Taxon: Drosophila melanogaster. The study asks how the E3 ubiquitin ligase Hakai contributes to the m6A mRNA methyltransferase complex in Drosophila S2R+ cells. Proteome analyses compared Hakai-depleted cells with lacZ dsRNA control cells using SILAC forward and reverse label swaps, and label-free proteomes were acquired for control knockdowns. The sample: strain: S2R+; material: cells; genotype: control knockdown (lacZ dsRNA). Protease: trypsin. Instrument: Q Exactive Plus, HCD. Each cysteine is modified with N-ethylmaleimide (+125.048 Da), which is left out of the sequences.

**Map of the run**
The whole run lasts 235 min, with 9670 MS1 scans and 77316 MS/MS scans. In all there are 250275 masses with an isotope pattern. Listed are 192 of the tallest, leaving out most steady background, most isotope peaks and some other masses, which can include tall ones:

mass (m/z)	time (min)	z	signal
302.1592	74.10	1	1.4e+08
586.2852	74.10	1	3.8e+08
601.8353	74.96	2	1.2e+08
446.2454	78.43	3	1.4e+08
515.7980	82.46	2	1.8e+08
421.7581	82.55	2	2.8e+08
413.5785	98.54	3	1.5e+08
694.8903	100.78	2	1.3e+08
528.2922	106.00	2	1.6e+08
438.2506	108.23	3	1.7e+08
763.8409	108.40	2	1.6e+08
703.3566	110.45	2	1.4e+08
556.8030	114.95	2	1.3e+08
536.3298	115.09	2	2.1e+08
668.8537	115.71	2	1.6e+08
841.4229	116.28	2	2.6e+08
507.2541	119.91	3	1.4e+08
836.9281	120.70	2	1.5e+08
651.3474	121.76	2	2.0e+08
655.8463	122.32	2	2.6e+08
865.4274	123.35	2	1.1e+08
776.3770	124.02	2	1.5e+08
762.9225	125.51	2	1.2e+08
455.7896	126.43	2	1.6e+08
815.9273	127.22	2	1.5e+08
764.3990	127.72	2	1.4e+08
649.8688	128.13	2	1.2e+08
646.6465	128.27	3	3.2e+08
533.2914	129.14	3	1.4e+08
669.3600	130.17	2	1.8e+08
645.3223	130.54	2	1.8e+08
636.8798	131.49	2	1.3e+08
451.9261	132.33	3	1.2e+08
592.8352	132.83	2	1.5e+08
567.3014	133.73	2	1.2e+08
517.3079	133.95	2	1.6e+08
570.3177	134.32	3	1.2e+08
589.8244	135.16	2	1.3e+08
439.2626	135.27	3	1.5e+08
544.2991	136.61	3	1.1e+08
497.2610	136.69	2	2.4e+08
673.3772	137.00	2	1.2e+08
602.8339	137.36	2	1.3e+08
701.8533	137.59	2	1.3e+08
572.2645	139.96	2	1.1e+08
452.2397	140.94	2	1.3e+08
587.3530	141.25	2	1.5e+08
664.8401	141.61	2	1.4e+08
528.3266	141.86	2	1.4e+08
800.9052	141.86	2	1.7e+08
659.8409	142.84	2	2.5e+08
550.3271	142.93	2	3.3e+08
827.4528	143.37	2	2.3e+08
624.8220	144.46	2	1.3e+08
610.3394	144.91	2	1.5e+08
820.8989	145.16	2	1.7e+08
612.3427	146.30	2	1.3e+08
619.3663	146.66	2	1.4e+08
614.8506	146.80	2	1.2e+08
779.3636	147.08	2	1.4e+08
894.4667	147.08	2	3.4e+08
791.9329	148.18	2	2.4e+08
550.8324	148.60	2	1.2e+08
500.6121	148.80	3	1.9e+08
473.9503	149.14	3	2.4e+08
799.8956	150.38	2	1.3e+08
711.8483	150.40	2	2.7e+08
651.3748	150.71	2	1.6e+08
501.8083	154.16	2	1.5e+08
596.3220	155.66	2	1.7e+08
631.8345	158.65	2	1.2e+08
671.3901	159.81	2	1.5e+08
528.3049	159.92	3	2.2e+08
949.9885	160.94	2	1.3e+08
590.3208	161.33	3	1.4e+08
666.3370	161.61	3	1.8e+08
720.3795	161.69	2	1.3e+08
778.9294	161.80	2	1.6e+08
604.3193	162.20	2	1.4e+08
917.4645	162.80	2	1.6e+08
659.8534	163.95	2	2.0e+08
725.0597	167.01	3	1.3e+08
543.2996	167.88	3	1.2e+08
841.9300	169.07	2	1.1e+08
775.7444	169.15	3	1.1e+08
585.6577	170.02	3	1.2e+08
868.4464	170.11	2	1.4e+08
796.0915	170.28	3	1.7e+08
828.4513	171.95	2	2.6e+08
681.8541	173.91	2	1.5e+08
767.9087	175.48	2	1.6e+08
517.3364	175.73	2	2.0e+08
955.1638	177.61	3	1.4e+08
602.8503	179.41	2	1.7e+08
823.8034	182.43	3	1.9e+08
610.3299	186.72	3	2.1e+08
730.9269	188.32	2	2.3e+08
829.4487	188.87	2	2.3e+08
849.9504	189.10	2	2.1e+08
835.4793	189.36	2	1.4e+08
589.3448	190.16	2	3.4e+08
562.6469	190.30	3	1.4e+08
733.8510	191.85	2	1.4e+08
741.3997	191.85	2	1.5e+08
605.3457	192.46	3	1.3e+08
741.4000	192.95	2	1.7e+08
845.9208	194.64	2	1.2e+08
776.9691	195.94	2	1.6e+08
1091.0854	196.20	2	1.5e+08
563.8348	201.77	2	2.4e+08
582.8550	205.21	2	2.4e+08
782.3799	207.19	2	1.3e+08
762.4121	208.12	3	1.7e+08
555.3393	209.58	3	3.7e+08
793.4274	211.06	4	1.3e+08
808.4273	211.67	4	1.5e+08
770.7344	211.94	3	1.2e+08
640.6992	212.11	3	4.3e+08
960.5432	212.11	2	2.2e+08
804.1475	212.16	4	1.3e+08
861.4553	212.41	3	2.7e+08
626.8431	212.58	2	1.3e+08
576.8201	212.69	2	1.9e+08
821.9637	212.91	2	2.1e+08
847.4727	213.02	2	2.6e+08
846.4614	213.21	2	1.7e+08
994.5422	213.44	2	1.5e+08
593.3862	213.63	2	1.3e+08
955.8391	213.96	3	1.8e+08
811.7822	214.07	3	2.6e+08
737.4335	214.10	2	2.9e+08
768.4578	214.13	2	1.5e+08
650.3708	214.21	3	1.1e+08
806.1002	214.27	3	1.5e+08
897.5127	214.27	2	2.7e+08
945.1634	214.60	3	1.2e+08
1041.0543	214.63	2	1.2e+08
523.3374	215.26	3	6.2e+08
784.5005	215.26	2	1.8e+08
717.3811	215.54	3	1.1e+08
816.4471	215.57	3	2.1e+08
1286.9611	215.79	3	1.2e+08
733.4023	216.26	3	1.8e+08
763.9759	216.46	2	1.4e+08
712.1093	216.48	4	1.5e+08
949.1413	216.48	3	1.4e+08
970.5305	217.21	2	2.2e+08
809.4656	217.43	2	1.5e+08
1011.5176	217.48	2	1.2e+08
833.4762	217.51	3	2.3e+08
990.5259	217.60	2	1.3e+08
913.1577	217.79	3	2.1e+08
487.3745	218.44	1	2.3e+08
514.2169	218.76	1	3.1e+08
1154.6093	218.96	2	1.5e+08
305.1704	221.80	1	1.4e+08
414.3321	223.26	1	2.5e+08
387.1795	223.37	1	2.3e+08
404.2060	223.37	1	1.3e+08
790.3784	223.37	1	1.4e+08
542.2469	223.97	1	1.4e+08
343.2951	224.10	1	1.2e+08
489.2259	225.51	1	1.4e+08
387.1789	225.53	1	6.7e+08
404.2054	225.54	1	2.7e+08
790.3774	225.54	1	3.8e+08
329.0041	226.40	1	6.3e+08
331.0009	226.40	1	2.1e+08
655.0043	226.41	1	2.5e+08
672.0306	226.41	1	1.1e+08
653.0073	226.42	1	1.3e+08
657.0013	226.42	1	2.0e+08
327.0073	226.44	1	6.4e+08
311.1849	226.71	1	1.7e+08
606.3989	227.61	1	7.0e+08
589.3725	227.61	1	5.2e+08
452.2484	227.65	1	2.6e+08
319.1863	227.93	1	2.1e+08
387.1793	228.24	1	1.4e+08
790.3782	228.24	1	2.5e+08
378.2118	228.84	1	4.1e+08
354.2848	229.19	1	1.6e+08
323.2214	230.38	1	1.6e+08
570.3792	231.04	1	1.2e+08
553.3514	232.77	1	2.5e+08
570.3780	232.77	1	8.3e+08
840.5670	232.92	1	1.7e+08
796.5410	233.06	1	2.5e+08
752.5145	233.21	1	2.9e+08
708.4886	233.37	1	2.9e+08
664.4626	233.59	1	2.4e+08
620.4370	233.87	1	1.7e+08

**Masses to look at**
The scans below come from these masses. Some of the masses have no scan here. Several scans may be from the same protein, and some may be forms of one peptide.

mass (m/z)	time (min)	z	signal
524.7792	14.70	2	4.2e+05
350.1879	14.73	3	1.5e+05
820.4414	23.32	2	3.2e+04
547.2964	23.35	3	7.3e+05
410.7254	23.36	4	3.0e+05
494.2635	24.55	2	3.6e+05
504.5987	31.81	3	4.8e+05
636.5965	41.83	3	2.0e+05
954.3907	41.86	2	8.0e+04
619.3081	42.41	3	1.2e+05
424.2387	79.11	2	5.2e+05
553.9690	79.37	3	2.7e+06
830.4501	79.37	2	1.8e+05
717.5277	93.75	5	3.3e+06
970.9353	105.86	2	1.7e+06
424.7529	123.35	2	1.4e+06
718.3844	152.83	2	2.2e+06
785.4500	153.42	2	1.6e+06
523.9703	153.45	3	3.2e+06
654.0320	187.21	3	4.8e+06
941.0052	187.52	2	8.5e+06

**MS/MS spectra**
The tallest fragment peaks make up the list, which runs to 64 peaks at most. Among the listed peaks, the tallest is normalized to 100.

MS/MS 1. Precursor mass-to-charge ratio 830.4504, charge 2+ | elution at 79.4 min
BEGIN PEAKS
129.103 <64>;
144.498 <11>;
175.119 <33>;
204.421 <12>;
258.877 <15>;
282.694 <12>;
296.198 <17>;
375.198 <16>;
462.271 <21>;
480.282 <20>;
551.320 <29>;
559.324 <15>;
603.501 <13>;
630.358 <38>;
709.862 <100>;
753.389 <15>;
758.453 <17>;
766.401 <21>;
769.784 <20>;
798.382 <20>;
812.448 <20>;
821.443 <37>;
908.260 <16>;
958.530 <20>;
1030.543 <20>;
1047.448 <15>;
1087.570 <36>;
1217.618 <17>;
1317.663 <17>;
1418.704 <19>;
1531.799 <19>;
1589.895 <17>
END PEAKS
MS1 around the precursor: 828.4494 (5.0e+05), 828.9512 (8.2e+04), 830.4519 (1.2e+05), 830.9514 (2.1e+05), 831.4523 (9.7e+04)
Fragment assignments: 175.119 y1, 375.198 y3, 559.324 y5, 630.358 y6, 758.453 y7, 958.530 y9, 1087.570 y10, 1317.663 y12, 1418.704 y13, 709.862 y13²⁺, 1531.799 y14, 766.401 y14²⁺, 1030.543 b9, 821.443 prec-H2O²⁺
Suggested sequence: KITTEEEAKAALAER
Confidence in the match: 99%
Protein: Ensconsin, isoform F (ens, A8JNK1)

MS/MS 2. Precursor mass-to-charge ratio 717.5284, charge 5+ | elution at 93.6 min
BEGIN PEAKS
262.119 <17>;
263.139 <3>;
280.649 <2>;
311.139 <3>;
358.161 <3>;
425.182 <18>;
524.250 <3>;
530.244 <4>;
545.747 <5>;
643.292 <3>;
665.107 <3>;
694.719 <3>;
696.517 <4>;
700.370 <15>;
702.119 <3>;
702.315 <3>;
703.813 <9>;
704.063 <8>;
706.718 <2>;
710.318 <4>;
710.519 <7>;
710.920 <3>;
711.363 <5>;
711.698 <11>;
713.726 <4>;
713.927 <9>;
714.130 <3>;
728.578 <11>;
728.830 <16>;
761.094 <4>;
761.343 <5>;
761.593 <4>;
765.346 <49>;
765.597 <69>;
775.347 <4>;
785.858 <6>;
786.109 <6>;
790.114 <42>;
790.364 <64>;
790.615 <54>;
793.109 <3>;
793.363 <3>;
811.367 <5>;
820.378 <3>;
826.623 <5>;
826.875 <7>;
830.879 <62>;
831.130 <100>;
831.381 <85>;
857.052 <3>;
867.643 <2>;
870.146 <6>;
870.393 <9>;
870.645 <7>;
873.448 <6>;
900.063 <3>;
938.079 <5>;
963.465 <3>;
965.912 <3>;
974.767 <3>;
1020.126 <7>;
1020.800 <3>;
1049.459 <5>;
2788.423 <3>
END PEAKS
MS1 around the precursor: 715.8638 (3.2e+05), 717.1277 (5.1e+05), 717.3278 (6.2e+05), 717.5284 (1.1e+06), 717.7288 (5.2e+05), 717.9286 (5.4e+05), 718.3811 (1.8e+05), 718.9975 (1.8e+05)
Fragment assignments: none made
Suggested sequence: no peptide assigned

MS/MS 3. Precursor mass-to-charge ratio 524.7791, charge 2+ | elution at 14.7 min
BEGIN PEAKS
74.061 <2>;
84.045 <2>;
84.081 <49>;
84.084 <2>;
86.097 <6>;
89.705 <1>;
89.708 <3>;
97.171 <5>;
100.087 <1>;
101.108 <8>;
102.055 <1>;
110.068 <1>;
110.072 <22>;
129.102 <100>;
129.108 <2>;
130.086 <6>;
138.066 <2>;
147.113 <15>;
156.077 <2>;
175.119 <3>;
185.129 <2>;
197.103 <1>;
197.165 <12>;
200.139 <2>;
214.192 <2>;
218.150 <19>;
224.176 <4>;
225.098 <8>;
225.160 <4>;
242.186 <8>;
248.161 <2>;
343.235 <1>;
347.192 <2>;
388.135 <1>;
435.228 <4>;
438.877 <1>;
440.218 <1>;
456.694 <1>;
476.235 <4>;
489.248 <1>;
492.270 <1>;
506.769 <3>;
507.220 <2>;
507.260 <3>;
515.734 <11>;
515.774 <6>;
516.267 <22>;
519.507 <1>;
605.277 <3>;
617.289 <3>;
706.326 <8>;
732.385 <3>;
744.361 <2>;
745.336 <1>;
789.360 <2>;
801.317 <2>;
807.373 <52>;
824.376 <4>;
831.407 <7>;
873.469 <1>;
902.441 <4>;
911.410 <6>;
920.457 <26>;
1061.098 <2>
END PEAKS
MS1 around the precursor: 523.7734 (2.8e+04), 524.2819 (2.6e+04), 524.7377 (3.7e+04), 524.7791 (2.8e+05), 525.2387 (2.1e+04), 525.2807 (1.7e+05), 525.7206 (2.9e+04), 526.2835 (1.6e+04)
Relative to scan 1, this peptide measures about 611.34 Da lighter. Shifted by that mass: scan 1's y7 to 147.113 (y1 here), y9 to 347.192 (y3 here), y10 to 476.235 (y4 here), y12 to 706.326 (y6 here), y13 to 807.373 (y7 here).
Fragment assignments: 147.113 y1, 218.150 y2, 347.192 y3, 476.235 y4, 605.277 y5, 706.326 y6, 807.373 y7, 920.457 y8, 242.186 b2, 343.235 b3, 831.407 b7, 902.441 b8, 129.102 y1-H2O, 130.086 y1-NH3, 200.139 y2-H2O, 789.360 y7-H2O, 224.176 b2-H2O, 225.160 b2-NH3, 101.108 a1, 214.192 a2, 515.774 prec-H2O²⁺, 516.267 prec-NH3²⁺, 388.135 internal EEE, 74.061 T immonium, 84.045 E-H2O immonium, 84.081 K-NH3 immonium, 86.097 L/I immonium, 102.055 E immonium
Suggested sequence: KITTEEEAK
Confidence in the match: 99%
Protein: Ensconsin, isoform F (ens, A8JNK1)

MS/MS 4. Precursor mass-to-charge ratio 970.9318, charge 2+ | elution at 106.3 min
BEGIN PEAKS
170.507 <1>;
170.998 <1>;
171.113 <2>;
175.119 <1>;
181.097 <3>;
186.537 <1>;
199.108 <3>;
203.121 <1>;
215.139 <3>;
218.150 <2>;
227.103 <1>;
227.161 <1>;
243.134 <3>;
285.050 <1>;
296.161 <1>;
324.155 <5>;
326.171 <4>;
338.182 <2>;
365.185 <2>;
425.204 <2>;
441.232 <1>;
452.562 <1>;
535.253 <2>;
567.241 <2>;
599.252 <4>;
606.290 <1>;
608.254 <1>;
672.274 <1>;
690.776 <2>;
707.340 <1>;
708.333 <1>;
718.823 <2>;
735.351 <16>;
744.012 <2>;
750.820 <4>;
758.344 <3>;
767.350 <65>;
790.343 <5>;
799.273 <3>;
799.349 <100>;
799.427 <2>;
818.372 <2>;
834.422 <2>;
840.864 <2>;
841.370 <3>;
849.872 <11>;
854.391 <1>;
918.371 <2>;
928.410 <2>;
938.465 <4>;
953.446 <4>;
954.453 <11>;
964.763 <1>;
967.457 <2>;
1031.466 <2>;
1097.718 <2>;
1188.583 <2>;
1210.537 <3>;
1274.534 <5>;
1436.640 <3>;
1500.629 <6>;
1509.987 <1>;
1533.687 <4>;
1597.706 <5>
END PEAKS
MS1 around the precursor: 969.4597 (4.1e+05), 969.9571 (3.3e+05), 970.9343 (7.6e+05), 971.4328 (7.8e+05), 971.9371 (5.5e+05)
Fragment assignments: 218.150 y2, 599.252 y5, 918.371 y8, 1031.466 y9, 1274.534 y12, 1500.629 y14, 750.820 y14²⁺, 799.349 y15²⁺, 849.872 y16²⁺, 243.134 b2, 441.232 b4, 967.457 y9-CH4SO, 1210.537 y12-CH4SO, 1436.640 y14-CH4SO, 718.823 y14-CH4SO²⁺, 1533.687 y15-CH4SO, 767.350 y15-CH4SO²⁺, 790.343 y15-H2O²⁺, 840.864 y16-H2O²⁺, 326.171 b3-H2O, 215.139 a2, 171.113 internal TP-CO, 181.097 internal TP-H2O, 199.108 internal TP, 227.103 internal PE, 296.161 internal TPP, 324.155 internal PPE, 425.204 internal TPPE, 567.241 internal PPEGAD, 841.370 y16-H2O²⁺+i
Suggested sequence: ELTPPEGADLM(ox)TASMM(diox)AK
Confidence in the match: 20%
Other contenders: ELTPPEGADLM(ox)TASM(diox)MAK 15%; ELTPPEGADLMTASM(diox)M(ox)AK 5%
The fragments leave the site open.
Protein: Ensconsin, isoform F (ens, A8JNK1), if the peptide is right

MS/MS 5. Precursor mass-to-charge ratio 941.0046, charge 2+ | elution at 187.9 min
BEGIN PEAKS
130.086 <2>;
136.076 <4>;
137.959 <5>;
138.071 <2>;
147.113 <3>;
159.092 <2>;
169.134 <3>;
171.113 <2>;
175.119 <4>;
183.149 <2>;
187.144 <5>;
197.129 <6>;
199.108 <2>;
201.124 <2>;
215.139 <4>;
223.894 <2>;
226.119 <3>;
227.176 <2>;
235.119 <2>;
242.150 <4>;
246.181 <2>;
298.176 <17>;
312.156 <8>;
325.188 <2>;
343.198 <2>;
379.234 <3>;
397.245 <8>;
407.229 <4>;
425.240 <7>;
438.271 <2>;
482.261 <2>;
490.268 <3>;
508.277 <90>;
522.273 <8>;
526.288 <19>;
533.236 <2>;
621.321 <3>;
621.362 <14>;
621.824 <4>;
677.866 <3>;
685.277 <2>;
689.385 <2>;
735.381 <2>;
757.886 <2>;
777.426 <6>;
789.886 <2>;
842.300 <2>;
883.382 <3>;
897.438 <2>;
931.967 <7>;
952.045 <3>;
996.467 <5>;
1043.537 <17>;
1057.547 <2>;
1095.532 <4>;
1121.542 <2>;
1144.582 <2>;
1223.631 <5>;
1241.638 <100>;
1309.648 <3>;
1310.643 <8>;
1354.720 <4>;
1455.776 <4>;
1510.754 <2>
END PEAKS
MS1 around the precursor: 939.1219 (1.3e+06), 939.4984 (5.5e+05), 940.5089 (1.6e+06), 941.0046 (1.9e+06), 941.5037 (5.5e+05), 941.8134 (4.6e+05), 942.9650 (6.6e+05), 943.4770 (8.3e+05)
Fragment assignments: 147.113 y1, 1241.638 y11, 621.321 y11²⁺, 1354.720 y12, 677.866 y12²⁺, 1455.776 y13, 199.108 b2, 298.176 b3, 130.086 y1-NH3, 1223.631 y11-H2O, 171.113 a2, 325.188 internal PVQ, 343.198 internal QTI, 621.824 y11²⁺+i
Suggested sequence: TPVQTIVFSDLTVEGFK
Confidence in the match: 90%
Protein: RH54067p (CG9498, Q8SXE7)

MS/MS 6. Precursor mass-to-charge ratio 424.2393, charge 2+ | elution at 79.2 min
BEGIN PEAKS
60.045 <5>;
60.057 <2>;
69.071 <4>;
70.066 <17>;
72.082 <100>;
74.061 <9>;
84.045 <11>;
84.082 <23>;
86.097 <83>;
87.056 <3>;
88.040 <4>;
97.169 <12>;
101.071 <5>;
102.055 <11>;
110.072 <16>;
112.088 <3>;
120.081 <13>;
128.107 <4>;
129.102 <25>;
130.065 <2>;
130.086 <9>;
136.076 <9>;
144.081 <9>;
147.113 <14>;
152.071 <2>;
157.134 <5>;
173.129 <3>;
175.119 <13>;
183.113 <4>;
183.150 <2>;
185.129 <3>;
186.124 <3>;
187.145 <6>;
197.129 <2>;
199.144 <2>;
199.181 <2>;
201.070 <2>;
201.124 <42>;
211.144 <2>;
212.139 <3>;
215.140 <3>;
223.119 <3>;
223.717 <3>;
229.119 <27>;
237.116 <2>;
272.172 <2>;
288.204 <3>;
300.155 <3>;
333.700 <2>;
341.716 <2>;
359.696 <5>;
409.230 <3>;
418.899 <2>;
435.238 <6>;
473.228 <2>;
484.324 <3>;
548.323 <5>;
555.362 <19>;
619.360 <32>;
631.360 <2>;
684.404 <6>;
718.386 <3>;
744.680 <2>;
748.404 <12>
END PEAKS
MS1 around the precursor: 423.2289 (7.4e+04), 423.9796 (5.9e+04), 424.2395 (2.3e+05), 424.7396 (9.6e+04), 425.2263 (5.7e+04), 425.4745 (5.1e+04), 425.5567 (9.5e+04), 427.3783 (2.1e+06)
Fragment assignments: 175.119 y1, 288.204 y2, 435.238 y3, 548.323 y4, 619.360 y5, 748.404 y6, 229.119 b2, 300.155 b3, 484.324 y4-CH4SO, 555.362 y5-CH4SO, 684.404 y6-CH4SO, 201.124 a2, 157.134 internal AI-CO, 185.129 internal AI, 72.082 V immonium, 84.045 E-H2O immonium, 86.097 L/I immonium, 102.055 E immonium, 112.088 R-NH3 immonium
Suggested sequence: VEAIM(ox)LR
Confidence in the match: 99%
Protein: Ensconsin, isoform F (ens, A8JNK1)

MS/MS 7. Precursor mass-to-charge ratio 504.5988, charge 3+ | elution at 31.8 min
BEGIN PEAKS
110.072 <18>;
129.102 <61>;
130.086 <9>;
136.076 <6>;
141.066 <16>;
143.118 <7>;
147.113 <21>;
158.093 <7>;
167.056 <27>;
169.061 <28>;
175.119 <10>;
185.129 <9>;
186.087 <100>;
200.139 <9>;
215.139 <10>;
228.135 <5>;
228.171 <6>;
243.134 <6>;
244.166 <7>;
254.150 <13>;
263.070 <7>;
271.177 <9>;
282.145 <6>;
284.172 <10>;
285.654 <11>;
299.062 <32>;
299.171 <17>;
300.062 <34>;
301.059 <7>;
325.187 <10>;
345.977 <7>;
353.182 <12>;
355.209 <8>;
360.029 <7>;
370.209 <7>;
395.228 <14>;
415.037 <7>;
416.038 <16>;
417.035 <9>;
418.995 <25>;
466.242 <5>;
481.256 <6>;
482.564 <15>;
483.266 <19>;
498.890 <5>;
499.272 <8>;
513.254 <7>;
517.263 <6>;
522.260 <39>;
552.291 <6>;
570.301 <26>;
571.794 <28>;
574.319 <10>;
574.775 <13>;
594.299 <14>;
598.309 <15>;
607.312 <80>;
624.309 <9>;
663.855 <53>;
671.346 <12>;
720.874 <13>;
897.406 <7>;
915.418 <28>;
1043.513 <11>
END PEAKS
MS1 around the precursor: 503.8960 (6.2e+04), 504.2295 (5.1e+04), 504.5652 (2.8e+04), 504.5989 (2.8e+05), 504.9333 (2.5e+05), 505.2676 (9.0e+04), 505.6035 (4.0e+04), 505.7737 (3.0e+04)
Fragment assignments: 147.113 y1, 284.172 y2, 355.209 y3, 483.266 y5, 570.301 y6, 285.654 y6²⁺, 671.346 y7, 915.418 y9, 1043.513 y10, 522.260 y10²⁺, 571.794 y11²⁺, 607.312 y12²⁺, 663.855 y13²⁺, 720.874 y14²⁺, 186.087 b2, 299.171 b3, 370.209 b4, 129.102 y1-H2O, 130.086 y1-NH3, 466.242 y5-NH3, 552.291 y6-H2O, 897.406 y9-H2O, 513.254 y10-H2O²⁺, 598.309 y12-H2O²⁺, 169.061 b2-NH3, 282.145 b3-NH3, 353.182 b4-NH3, 158.093 a2, 271.177 a3, 185.129 internal IA, 200.139 internal NI-CO, 228.135 internal NI, 228.171 internal VK, 110.072 H immonium
Suggested sequence: ANIAVKDETSGAAHK
Confidence in the match: 99%
Protein: 7SK snRNA methylphosphate capping enzyme bin3 (bin3, Q7K480)

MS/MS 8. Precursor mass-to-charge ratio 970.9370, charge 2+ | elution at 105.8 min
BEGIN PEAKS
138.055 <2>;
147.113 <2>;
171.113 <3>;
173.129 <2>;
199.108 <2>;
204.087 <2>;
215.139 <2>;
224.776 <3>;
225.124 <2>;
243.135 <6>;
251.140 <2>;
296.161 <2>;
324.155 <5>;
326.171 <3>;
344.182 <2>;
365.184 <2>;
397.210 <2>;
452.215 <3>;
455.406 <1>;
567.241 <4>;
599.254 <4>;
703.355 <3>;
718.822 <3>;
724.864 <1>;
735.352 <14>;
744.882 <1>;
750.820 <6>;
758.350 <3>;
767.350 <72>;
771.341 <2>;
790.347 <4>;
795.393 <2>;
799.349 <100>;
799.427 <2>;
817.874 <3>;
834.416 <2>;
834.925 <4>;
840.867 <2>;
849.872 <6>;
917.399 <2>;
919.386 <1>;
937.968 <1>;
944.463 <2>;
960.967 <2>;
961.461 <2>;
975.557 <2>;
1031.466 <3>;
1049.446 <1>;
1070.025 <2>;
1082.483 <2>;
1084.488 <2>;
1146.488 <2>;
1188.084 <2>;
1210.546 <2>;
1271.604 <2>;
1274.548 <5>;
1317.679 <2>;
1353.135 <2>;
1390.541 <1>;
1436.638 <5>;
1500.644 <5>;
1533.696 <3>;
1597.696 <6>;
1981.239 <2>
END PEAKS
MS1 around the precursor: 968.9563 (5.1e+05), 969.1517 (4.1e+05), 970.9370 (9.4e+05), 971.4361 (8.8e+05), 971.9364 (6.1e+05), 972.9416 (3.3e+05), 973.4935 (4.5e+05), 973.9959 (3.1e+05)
Fragment assignments: 147.113 y1, 599.254 y5, 771.341 y7, 1031.466 y9, 1146.488 y10, 1274.548 y12, 1500.644 y14, 750.820 y14²⁺, 1597.696 y15, 799.349 y15²⁺, 849.872 y16²⁺, 243.135 b2, 344.182 b3, 795.393 b8, 1271.604 b12, 1082.483 y10-CH4SO, 1210.546 y12-CH4SO, 1436.638 y14-CH4SO, 718.822 y14-CH4SO²⁺, 1533.696 y15-CH4SO, 767.350 y15-CH4SO²⁺, 790.347 y15-H2O²⁺, 817.874 y16-CH4SO²⁺, 840.867 y16-H2O²⁺, 225.124 b2-H2O, 326.171 b3-H2O, 215.139 a2, 171.113 internal TP-CO, 199.108 internal TP, 296.161 internal TPP, 324.155 internal PPE, 452.215 internal PPEGA, 567.241 internal PPEGAD
Suggested sequence: ELTPPEGADLM(ox)TASMM(diox)AK
Confidence in the match: 45%
Other contenders: ELTPPEGADLM(ox)TASM(diox)MAK 45%
The fragments leave the site open.
Protein: Ensconsin, isoform F (ens, A8JNK1)

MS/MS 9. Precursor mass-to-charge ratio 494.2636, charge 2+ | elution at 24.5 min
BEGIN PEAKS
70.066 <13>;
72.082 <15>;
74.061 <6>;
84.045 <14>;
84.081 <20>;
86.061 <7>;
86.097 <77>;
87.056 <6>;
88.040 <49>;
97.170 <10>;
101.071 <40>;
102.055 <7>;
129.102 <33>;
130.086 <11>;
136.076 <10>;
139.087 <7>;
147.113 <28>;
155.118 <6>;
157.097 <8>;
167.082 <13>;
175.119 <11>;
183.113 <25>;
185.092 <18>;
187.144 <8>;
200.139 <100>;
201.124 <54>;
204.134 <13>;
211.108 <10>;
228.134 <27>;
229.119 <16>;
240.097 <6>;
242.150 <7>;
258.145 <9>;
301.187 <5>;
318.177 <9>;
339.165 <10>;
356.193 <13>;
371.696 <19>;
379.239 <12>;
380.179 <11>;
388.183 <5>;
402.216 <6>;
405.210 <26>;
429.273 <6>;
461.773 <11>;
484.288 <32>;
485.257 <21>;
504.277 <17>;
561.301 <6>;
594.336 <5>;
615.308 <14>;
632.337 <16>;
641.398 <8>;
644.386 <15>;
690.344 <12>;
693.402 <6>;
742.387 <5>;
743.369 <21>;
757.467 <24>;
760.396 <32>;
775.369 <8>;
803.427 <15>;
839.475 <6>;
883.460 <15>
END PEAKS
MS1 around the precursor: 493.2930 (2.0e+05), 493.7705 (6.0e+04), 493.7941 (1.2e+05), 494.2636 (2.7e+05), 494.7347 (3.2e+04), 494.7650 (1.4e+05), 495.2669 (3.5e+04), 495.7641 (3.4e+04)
Fragment assignments: 147.113 y1, 204.134 y2, 318.177 y3, 405.210 y4, 504.277 y5, 632.337 y6, 760.396 y7, 228.134 b2, 356.193 b3, 129.102 y1-H2O, 130.086 y1-NH3, 388.183 y4-NH3, 615.308 y6-NH3, 742.387 y7-H2O, 743.369 y7-NH3, 371.696 y7-H2O²⁺, 211.108 b2-NH3, 339.165 b3-NH3, 87.056 a1, 200.139 a2, 485.257 prec-H2O²⁺, 242.150 internal LQ, 72.082 V immonium, 84.045 Q-NH3 immonium, 84.081 K-NH3 immonium, 86.097 L/I immonium, 101.071 Q immonium
Suggested sequence: NLQQVSNGK
Confidence in the match: 99%
Protein: Ensconsin, isoform F (ens, A8JNK1)

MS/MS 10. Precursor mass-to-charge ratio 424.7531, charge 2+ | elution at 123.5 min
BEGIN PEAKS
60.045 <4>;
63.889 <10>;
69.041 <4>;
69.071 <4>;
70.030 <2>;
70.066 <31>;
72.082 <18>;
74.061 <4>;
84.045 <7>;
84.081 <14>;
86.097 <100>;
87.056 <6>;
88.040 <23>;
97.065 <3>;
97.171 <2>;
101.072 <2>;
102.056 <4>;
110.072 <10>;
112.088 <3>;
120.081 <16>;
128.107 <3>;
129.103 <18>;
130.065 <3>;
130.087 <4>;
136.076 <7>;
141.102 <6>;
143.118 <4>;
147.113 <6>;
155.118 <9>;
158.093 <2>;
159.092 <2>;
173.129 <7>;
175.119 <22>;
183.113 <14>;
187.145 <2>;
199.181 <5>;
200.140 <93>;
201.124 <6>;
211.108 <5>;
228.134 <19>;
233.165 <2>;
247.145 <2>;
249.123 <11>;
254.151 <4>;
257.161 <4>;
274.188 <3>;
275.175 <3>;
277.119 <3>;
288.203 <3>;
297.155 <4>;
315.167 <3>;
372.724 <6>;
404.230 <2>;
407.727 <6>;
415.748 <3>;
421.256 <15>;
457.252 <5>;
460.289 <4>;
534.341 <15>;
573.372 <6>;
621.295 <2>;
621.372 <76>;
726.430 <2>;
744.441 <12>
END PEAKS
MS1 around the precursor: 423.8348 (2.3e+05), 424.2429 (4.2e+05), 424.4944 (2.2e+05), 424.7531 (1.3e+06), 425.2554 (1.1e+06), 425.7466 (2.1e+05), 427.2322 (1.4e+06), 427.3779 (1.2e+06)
Fragment assignments: 175.119 y1, 274.188 y2, 421.256 y3, 534.341 y4, 621.372 y5, 228.134 b2, 315.167 b3, 158.093 y1-NH3, 257.161 y2-NH3, 404.230 y3-NH3, 211.108 b2-NH3, 297.155 b3-H2O, 87.056 a1, 200.140 a2, 415.748 prec-H2O²⁺, 173.129 internal LS-CO, 183.113 internal LS-H2O, 201.124 internal LS, 247.145 internal FV, 60.045 S immonium, 72.082 V immonium, 86.097 L/I immonium, 112.088 R-NH3 immonium, 120.081 F immonium
Suggested sequence: NLSIFVR
Confidence in the match: 99%
Protein: 7SK snRNA methylphosphate capping enzyme bin3 (bin3, Q7K480)

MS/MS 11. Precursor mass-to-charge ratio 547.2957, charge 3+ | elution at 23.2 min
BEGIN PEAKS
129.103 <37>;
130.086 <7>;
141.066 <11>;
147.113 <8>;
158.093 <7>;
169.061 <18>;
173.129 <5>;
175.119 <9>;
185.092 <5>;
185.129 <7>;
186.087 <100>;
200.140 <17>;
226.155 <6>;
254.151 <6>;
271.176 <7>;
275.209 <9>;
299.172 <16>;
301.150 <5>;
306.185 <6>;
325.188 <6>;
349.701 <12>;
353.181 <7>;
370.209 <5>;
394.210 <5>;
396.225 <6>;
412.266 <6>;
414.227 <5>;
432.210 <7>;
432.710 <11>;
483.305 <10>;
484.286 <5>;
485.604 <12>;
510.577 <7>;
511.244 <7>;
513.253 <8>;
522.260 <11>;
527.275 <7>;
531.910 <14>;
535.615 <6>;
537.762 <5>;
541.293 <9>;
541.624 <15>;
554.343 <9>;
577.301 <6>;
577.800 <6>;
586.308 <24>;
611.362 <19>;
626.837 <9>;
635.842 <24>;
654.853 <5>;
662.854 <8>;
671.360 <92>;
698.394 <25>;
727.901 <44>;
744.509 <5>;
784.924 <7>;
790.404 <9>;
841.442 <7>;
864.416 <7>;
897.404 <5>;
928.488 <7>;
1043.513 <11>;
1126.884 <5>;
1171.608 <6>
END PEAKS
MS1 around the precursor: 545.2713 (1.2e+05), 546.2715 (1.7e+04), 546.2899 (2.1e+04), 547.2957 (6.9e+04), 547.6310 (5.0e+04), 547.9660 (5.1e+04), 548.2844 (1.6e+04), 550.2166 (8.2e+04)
Against scan 7, this peptide measures about 128.09 Da heavier. Recurring here: scan 7's b2, b3, b4 and y1. Moved by the same mass, divided by the ion's charge: scan 7's y2 to 412.266 (y3 here), y3 to 483.305 (y4 here), y5 to 611.362 (y6 here), y6 to 698.394 (y7 here), y6²⁺ to 349.701 (y7²⁺ here).
Fragment assignments: 147.113 y1, 275.209 y2, 412.266 y3, 483.305 y4, 554.343 y5, 611.362 y6, 306.185 y6²⁺, 698.394 y7, 349.701 y7²⁺, 928.488 y9, 1043.513 y10, 522.260 y10²⁺, 1171.608 y11, 586.308 y11²⁺, 635.842 y12²⁺, 671.360 y13²⁺, 727.901 y14²⁺, 485.604 y14³⁺, 784.924 y15²⁺, 186.087 b2, 299.172 b3, 370.209 b4, 841.442 b8, 129.103 y1-H2O, 130.086 y1-NH3, 513.253 y10-H2O²⁺, 577.301 y11-H2O²⁺, 626.837 y12-H2O²⁺, 169.061 b2-NH3, 353.181 b4-NH3, 158.093 a2, 271.176 a3, 541.293 prec-H2O³⁺, 541.624 prec-NH3³⁺, 185.129 internal IA, 577.800 y11-H2O²⁺+i
Suggested sequence: ANIAVKDETSGAAHKK
Confidence in the match: 99%
Protein: 7SK snRNA methylphosphate capping enzyme bin3 (bin3, Q7K480)

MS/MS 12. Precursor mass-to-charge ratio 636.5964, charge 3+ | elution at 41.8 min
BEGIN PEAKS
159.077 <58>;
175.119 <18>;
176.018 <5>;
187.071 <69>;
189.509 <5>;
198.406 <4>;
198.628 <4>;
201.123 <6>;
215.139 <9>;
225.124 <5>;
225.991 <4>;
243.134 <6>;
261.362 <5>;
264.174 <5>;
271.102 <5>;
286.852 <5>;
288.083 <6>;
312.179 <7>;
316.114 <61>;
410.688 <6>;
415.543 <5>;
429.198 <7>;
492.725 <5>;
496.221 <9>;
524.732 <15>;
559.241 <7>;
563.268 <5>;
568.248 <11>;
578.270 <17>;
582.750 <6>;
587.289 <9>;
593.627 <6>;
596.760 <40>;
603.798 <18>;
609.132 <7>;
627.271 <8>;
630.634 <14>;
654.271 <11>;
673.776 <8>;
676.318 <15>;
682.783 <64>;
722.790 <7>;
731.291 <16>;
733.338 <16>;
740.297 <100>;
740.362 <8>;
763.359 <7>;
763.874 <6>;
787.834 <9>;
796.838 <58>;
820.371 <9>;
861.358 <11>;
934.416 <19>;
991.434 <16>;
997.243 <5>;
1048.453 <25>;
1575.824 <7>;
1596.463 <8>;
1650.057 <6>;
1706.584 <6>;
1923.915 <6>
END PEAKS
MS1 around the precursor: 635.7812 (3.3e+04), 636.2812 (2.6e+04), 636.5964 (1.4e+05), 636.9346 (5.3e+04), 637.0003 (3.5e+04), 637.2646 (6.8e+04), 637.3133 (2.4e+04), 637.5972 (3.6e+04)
Fragment assignments: 175.119 y1, 312.179 y2, 676.318 y6, 733.338 y7, 820.371 y8, 410.688 y8²⁺, 934.416 y10, 991.434 y11, 496.221 y11²⁺, 1048.453 y12, 524.732 y12²⁺, 568.248 y13²⁺, 596.760 y14²⁺, 654.271 y15²⁺, 682.783 y16²⁺, 740.297 y17²⁺, 796.838 y18²⁺, 861.358 y19²⁺, 187.071 b2, 316.114 b3, 429.198 b4, 559.241 y13-H2O²⁺, 673.776 y16-H2O²⁺, 731.291 y17-H2O²⁺, 787.834 y18-H2O²⁺, 159.077 a2, 215.139 internal EL-CO, 225.124 internal EL-H2O, 243.134 internal EL, 288.083 internal DGD
Suggested sequence: DAELDGDGSGGGGSGGGSYHR
Confidence in the match: 99%
Protein: 7SK snRNA methylphosphate capping enzyme bin3 (bin3, Q7K480)

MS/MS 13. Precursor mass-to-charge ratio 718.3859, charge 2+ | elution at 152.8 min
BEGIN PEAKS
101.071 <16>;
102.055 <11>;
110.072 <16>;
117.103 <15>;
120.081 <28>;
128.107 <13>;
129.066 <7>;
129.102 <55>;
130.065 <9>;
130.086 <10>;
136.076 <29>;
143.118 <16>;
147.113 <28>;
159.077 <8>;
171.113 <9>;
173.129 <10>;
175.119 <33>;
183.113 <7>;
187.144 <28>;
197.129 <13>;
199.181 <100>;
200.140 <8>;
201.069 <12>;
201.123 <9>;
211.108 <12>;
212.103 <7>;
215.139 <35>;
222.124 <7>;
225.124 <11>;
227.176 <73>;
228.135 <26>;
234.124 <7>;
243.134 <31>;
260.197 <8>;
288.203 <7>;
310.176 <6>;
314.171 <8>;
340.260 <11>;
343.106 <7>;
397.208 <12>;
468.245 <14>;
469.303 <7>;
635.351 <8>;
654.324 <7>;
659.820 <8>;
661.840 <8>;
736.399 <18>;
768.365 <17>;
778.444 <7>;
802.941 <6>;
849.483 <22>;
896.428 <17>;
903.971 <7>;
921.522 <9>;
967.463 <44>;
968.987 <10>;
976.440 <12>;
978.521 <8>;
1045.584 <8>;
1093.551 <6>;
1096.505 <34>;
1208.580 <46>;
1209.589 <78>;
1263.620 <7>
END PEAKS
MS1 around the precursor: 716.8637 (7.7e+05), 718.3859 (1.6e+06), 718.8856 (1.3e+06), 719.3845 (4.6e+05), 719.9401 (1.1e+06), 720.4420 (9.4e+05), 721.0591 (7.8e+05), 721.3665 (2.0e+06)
Fragment assignments: 147.113 y1, 310.176 y2, 397.208 y3, 468.245 y4, 654.324 y5, 768.365 y6, 896.428 y7, 967.463 y8, 1096.505 y9, 1209.589 y10, 661.840 y11²⁺, 227.176 b2, 340.260 b3, 469.303 b4, 129.102 y1-H2O, 130.086 y1-NH3, 199.181 a2, 159.077 internal AS, 215.139 internal LE-CO, 225.124 internal LE-H2O, 243.134 internal LE, 314.171 internal LEA, 101.071 Q immonium, 102.055 E immonium, 136.076 Y immonium
Suggested sequence: LILEAQNWASYK
Confidence in the match: 99%
Protein: 7SK snRNA methylphosphate capping enzyme bin3 (bin3, Q7K480)

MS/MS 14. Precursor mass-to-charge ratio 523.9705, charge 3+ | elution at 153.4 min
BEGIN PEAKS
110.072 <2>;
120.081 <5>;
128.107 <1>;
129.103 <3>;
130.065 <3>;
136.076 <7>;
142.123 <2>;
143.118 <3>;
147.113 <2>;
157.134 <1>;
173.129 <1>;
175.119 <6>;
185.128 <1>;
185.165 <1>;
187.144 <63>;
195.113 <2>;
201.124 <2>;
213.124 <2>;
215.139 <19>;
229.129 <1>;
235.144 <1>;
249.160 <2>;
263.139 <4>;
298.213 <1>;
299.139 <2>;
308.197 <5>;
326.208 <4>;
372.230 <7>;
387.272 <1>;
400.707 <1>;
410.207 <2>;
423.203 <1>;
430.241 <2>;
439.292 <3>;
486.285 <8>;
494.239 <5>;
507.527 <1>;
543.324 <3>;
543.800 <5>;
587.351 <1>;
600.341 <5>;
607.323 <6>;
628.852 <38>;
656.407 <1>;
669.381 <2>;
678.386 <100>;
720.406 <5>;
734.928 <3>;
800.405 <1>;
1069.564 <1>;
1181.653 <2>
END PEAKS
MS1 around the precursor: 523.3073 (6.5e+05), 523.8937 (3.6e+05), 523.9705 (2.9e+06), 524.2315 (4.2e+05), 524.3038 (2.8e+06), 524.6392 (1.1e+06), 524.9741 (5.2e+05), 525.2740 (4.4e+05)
Fragment assignments: 175.119 y1, 587.351 y5, 372.230 y6²⁺, 486.285 y8²⁺, 543.800 y9²⁺, 600.341 y10²⁺, 628.852 y11²⁺, 678.386 y12²⁺, 734.928 y13²⁺, 215.139 b2, 229.129 y2-NH3, 1069.564 y9-NH3, 669.381 y12-H2O²⁺, 187.144 a2
Suggested sequence: TIVGIDIDRELVAR
Confidence in the match: 99%
Protein: 7SK snRNA methylphosphate capping enzyme bin3 (bin3, Q7K480)

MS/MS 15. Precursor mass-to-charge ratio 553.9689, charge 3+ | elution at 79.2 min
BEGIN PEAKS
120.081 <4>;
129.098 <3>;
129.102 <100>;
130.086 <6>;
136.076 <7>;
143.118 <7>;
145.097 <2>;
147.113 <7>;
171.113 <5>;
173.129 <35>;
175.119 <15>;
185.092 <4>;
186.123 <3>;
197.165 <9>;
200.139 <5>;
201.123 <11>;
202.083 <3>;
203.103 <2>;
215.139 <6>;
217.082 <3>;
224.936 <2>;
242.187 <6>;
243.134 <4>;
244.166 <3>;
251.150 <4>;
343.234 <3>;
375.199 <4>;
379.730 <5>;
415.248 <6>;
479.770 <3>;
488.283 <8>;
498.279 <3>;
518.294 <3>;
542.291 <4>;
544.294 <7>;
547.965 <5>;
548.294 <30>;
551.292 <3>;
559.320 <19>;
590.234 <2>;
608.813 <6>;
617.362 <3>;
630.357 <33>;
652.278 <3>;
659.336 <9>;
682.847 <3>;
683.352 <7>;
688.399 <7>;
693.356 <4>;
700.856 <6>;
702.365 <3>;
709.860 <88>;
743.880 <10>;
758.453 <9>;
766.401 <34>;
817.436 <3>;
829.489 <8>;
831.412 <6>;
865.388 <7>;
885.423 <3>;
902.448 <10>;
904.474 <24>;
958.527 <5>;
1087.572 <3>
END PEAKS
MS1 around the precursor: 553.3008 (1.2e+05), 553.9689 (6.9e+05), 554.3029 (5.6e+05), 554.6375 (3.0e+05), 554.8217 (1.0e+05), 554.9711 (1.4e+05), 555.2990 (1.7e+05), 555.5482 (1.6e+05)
Same neutral mass as scan 1, at another charge and at about the same time. Recurring here: scan 1's y3, y5, y6, y7, y9, y10, y13²⁺ and y14²⁺.
Fragment assignments: 175.119 y1, 375.199 y3, 488.283 y4, 559.320 y5, 630.357 y6, 758.453 y7, 379.730 y7²⁺, 829.489 y8, 415.248 y8²⁺, 958.527 y9, 479.770 y9²⁺, 1087.572 y10, 544.294 y10²⁺, 608.813 y11²⁺, 659.336 y12²⁺, 709.860 y13²⁺, 766.401 y14²⁺, 242.187 b2, 343.234 b3, 702.365 b6, 831.412 b7, 902.448 b8, 551.292 b10²⁺, 542.291 y5-NH3, 700.856 y13-H2O²⁺, 885.423 b8-NH3, 547.965 prec-H2O³⁺, 548.294 prec-NH3³⁺, 185.092 internal TT-H2O, 200.139 internal AK, 203.103 internal TT, 215.139 internal IT
Suggested sequence: KITTEEEAKAALAER
Confidence in the match: 99%
Protein: Ensconsin, isoform F (ens, A8JNK1)

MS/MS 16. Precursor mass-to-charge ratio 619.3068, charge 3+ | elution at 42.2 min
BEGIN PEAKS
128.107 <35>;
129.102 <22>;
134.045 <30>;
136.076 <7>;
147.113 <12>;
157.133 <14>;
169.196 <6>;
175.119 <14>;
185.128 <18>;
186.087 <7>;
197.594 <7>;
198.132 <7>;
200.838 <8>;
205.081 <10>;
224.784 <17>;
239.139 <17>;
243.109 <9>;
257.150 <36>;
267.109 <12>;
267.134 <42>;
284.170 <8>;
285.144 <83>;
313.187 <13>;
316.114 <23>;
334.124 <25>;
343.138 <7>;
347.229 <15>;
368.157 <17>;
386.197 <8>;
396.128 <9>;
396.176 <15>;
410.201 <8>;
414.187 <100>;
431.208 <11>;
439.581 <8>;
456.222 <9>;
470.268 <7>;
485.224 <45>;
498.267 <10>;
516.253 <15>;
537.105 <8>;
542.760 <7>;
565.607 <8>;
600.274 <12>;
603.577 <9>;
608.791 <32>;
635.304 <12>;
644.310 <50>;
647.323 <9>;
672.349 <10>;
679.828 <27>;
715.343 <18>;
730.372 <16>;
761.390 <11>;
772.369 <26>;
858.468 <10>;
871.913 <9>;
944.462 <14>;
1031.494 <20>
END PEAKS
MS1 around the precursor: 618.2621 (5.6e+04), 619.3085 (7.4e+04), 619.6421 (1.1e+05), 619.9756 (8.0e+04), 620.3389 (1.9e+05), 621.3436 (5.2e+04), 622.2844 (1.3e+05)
Fragment assignments: 147.113 y1, 284.170 y2, 431.208 y3, 672.349 y5, 944.462 y9, 1031.494 y10, 516.253 y10²⁺, 608.791 y13²⁺, 644.310 y14²⁺, 679.828 y15²⁺, 715.343 y16²⁺, 772.369 y17²⁺, 871.913 y19²⁺, 185.128 b2, 313.187 b3, 498.267 b5, 129.102 y1-H2O, 542.760 y11-H2O²⁺, 600.274 y13-NH3²⁺, 635.304 y14-H2O²⁺, 410.201 b4-NH3, 157.133 a2, 186.087 internal NA, 243.109 internal QN
Suggested sequence: LAQNAAAGGASGGGTIQM(ox)HK
Confidence in the match: 99%
Protein: 7SK snRNA methylphosphate capping enzyme bin3 (bin3, Q7K480)

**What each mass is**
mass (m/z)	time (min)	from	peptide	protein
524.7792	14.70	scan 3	KITTEEEAK	ens
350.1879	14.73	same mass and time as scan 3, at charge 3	KITTEEEAK	ens
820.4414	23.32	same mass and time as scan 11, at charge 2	ANIAVKDETSGAAHKK	bin3
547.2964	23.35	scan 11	ANIAVKDETSGAAHKK	bin3
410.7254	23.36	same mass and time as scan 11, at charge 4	ANIAVKDETSGAAHKK	bin3
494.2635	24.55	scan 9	NLQQVSNGK	ens
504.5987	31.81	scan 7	ANIAVKDETSGAAHK	bin3
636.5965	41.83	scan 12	DAELDGDGSGGGGSGGGSYHR	bin3
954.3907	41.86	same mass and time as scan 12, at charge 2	DAELDGDGSGGGGSGGGSYHR	bin3
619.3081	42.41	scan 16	LAQNAAAGGASGGGTIQM(ox)HK	bin3
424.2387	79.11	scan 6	VEAIM(ox)LR	ens
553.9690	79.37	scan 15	KITTEEEAKAALAER	ens
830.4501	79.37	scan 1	KITTEEEAKAALAER	ens
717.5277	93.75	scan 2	not assigned	-
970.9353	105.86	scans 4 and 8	ELTPPEGADLM(ox)TASMM(diox)AK (site uncertain)	ens
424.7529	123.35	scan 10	NLSIFVR	bin3
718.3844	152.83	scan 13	LILEAQNWASYK	bin3
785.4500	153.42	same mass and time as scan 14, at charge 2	TIVGIDIDRELVAR	bin3
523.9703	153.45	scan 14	TIVGIDIDRELVAR	bin3
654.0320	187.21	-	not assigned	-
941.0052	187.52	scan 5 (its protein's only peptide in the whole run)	TPVQTIVFSDLTVEGFK	RH54067p (Q8SXE7) (rests on one peptide)

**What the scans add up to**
- Scans 1, 3, 6, 8, 9 and 15: 5 peptides of Ensconsin, isoform F (ens, A8JNK1). These scans cover residues 888-920, 1043-1049 and 1147-1155 of its 1241 residues. Scan 4 may belong here too.
- Scans 7, 10, 11, 12, 13, 14 and 16: 7 peptides of 7SK snRNA methylphosphate capping enzyme bin3 (bin3, Q7K480). These scans cover residues 183-202, 846-859, 863-869, 889-904, 1042-1053 and 1254-1274 of its 1367 residues.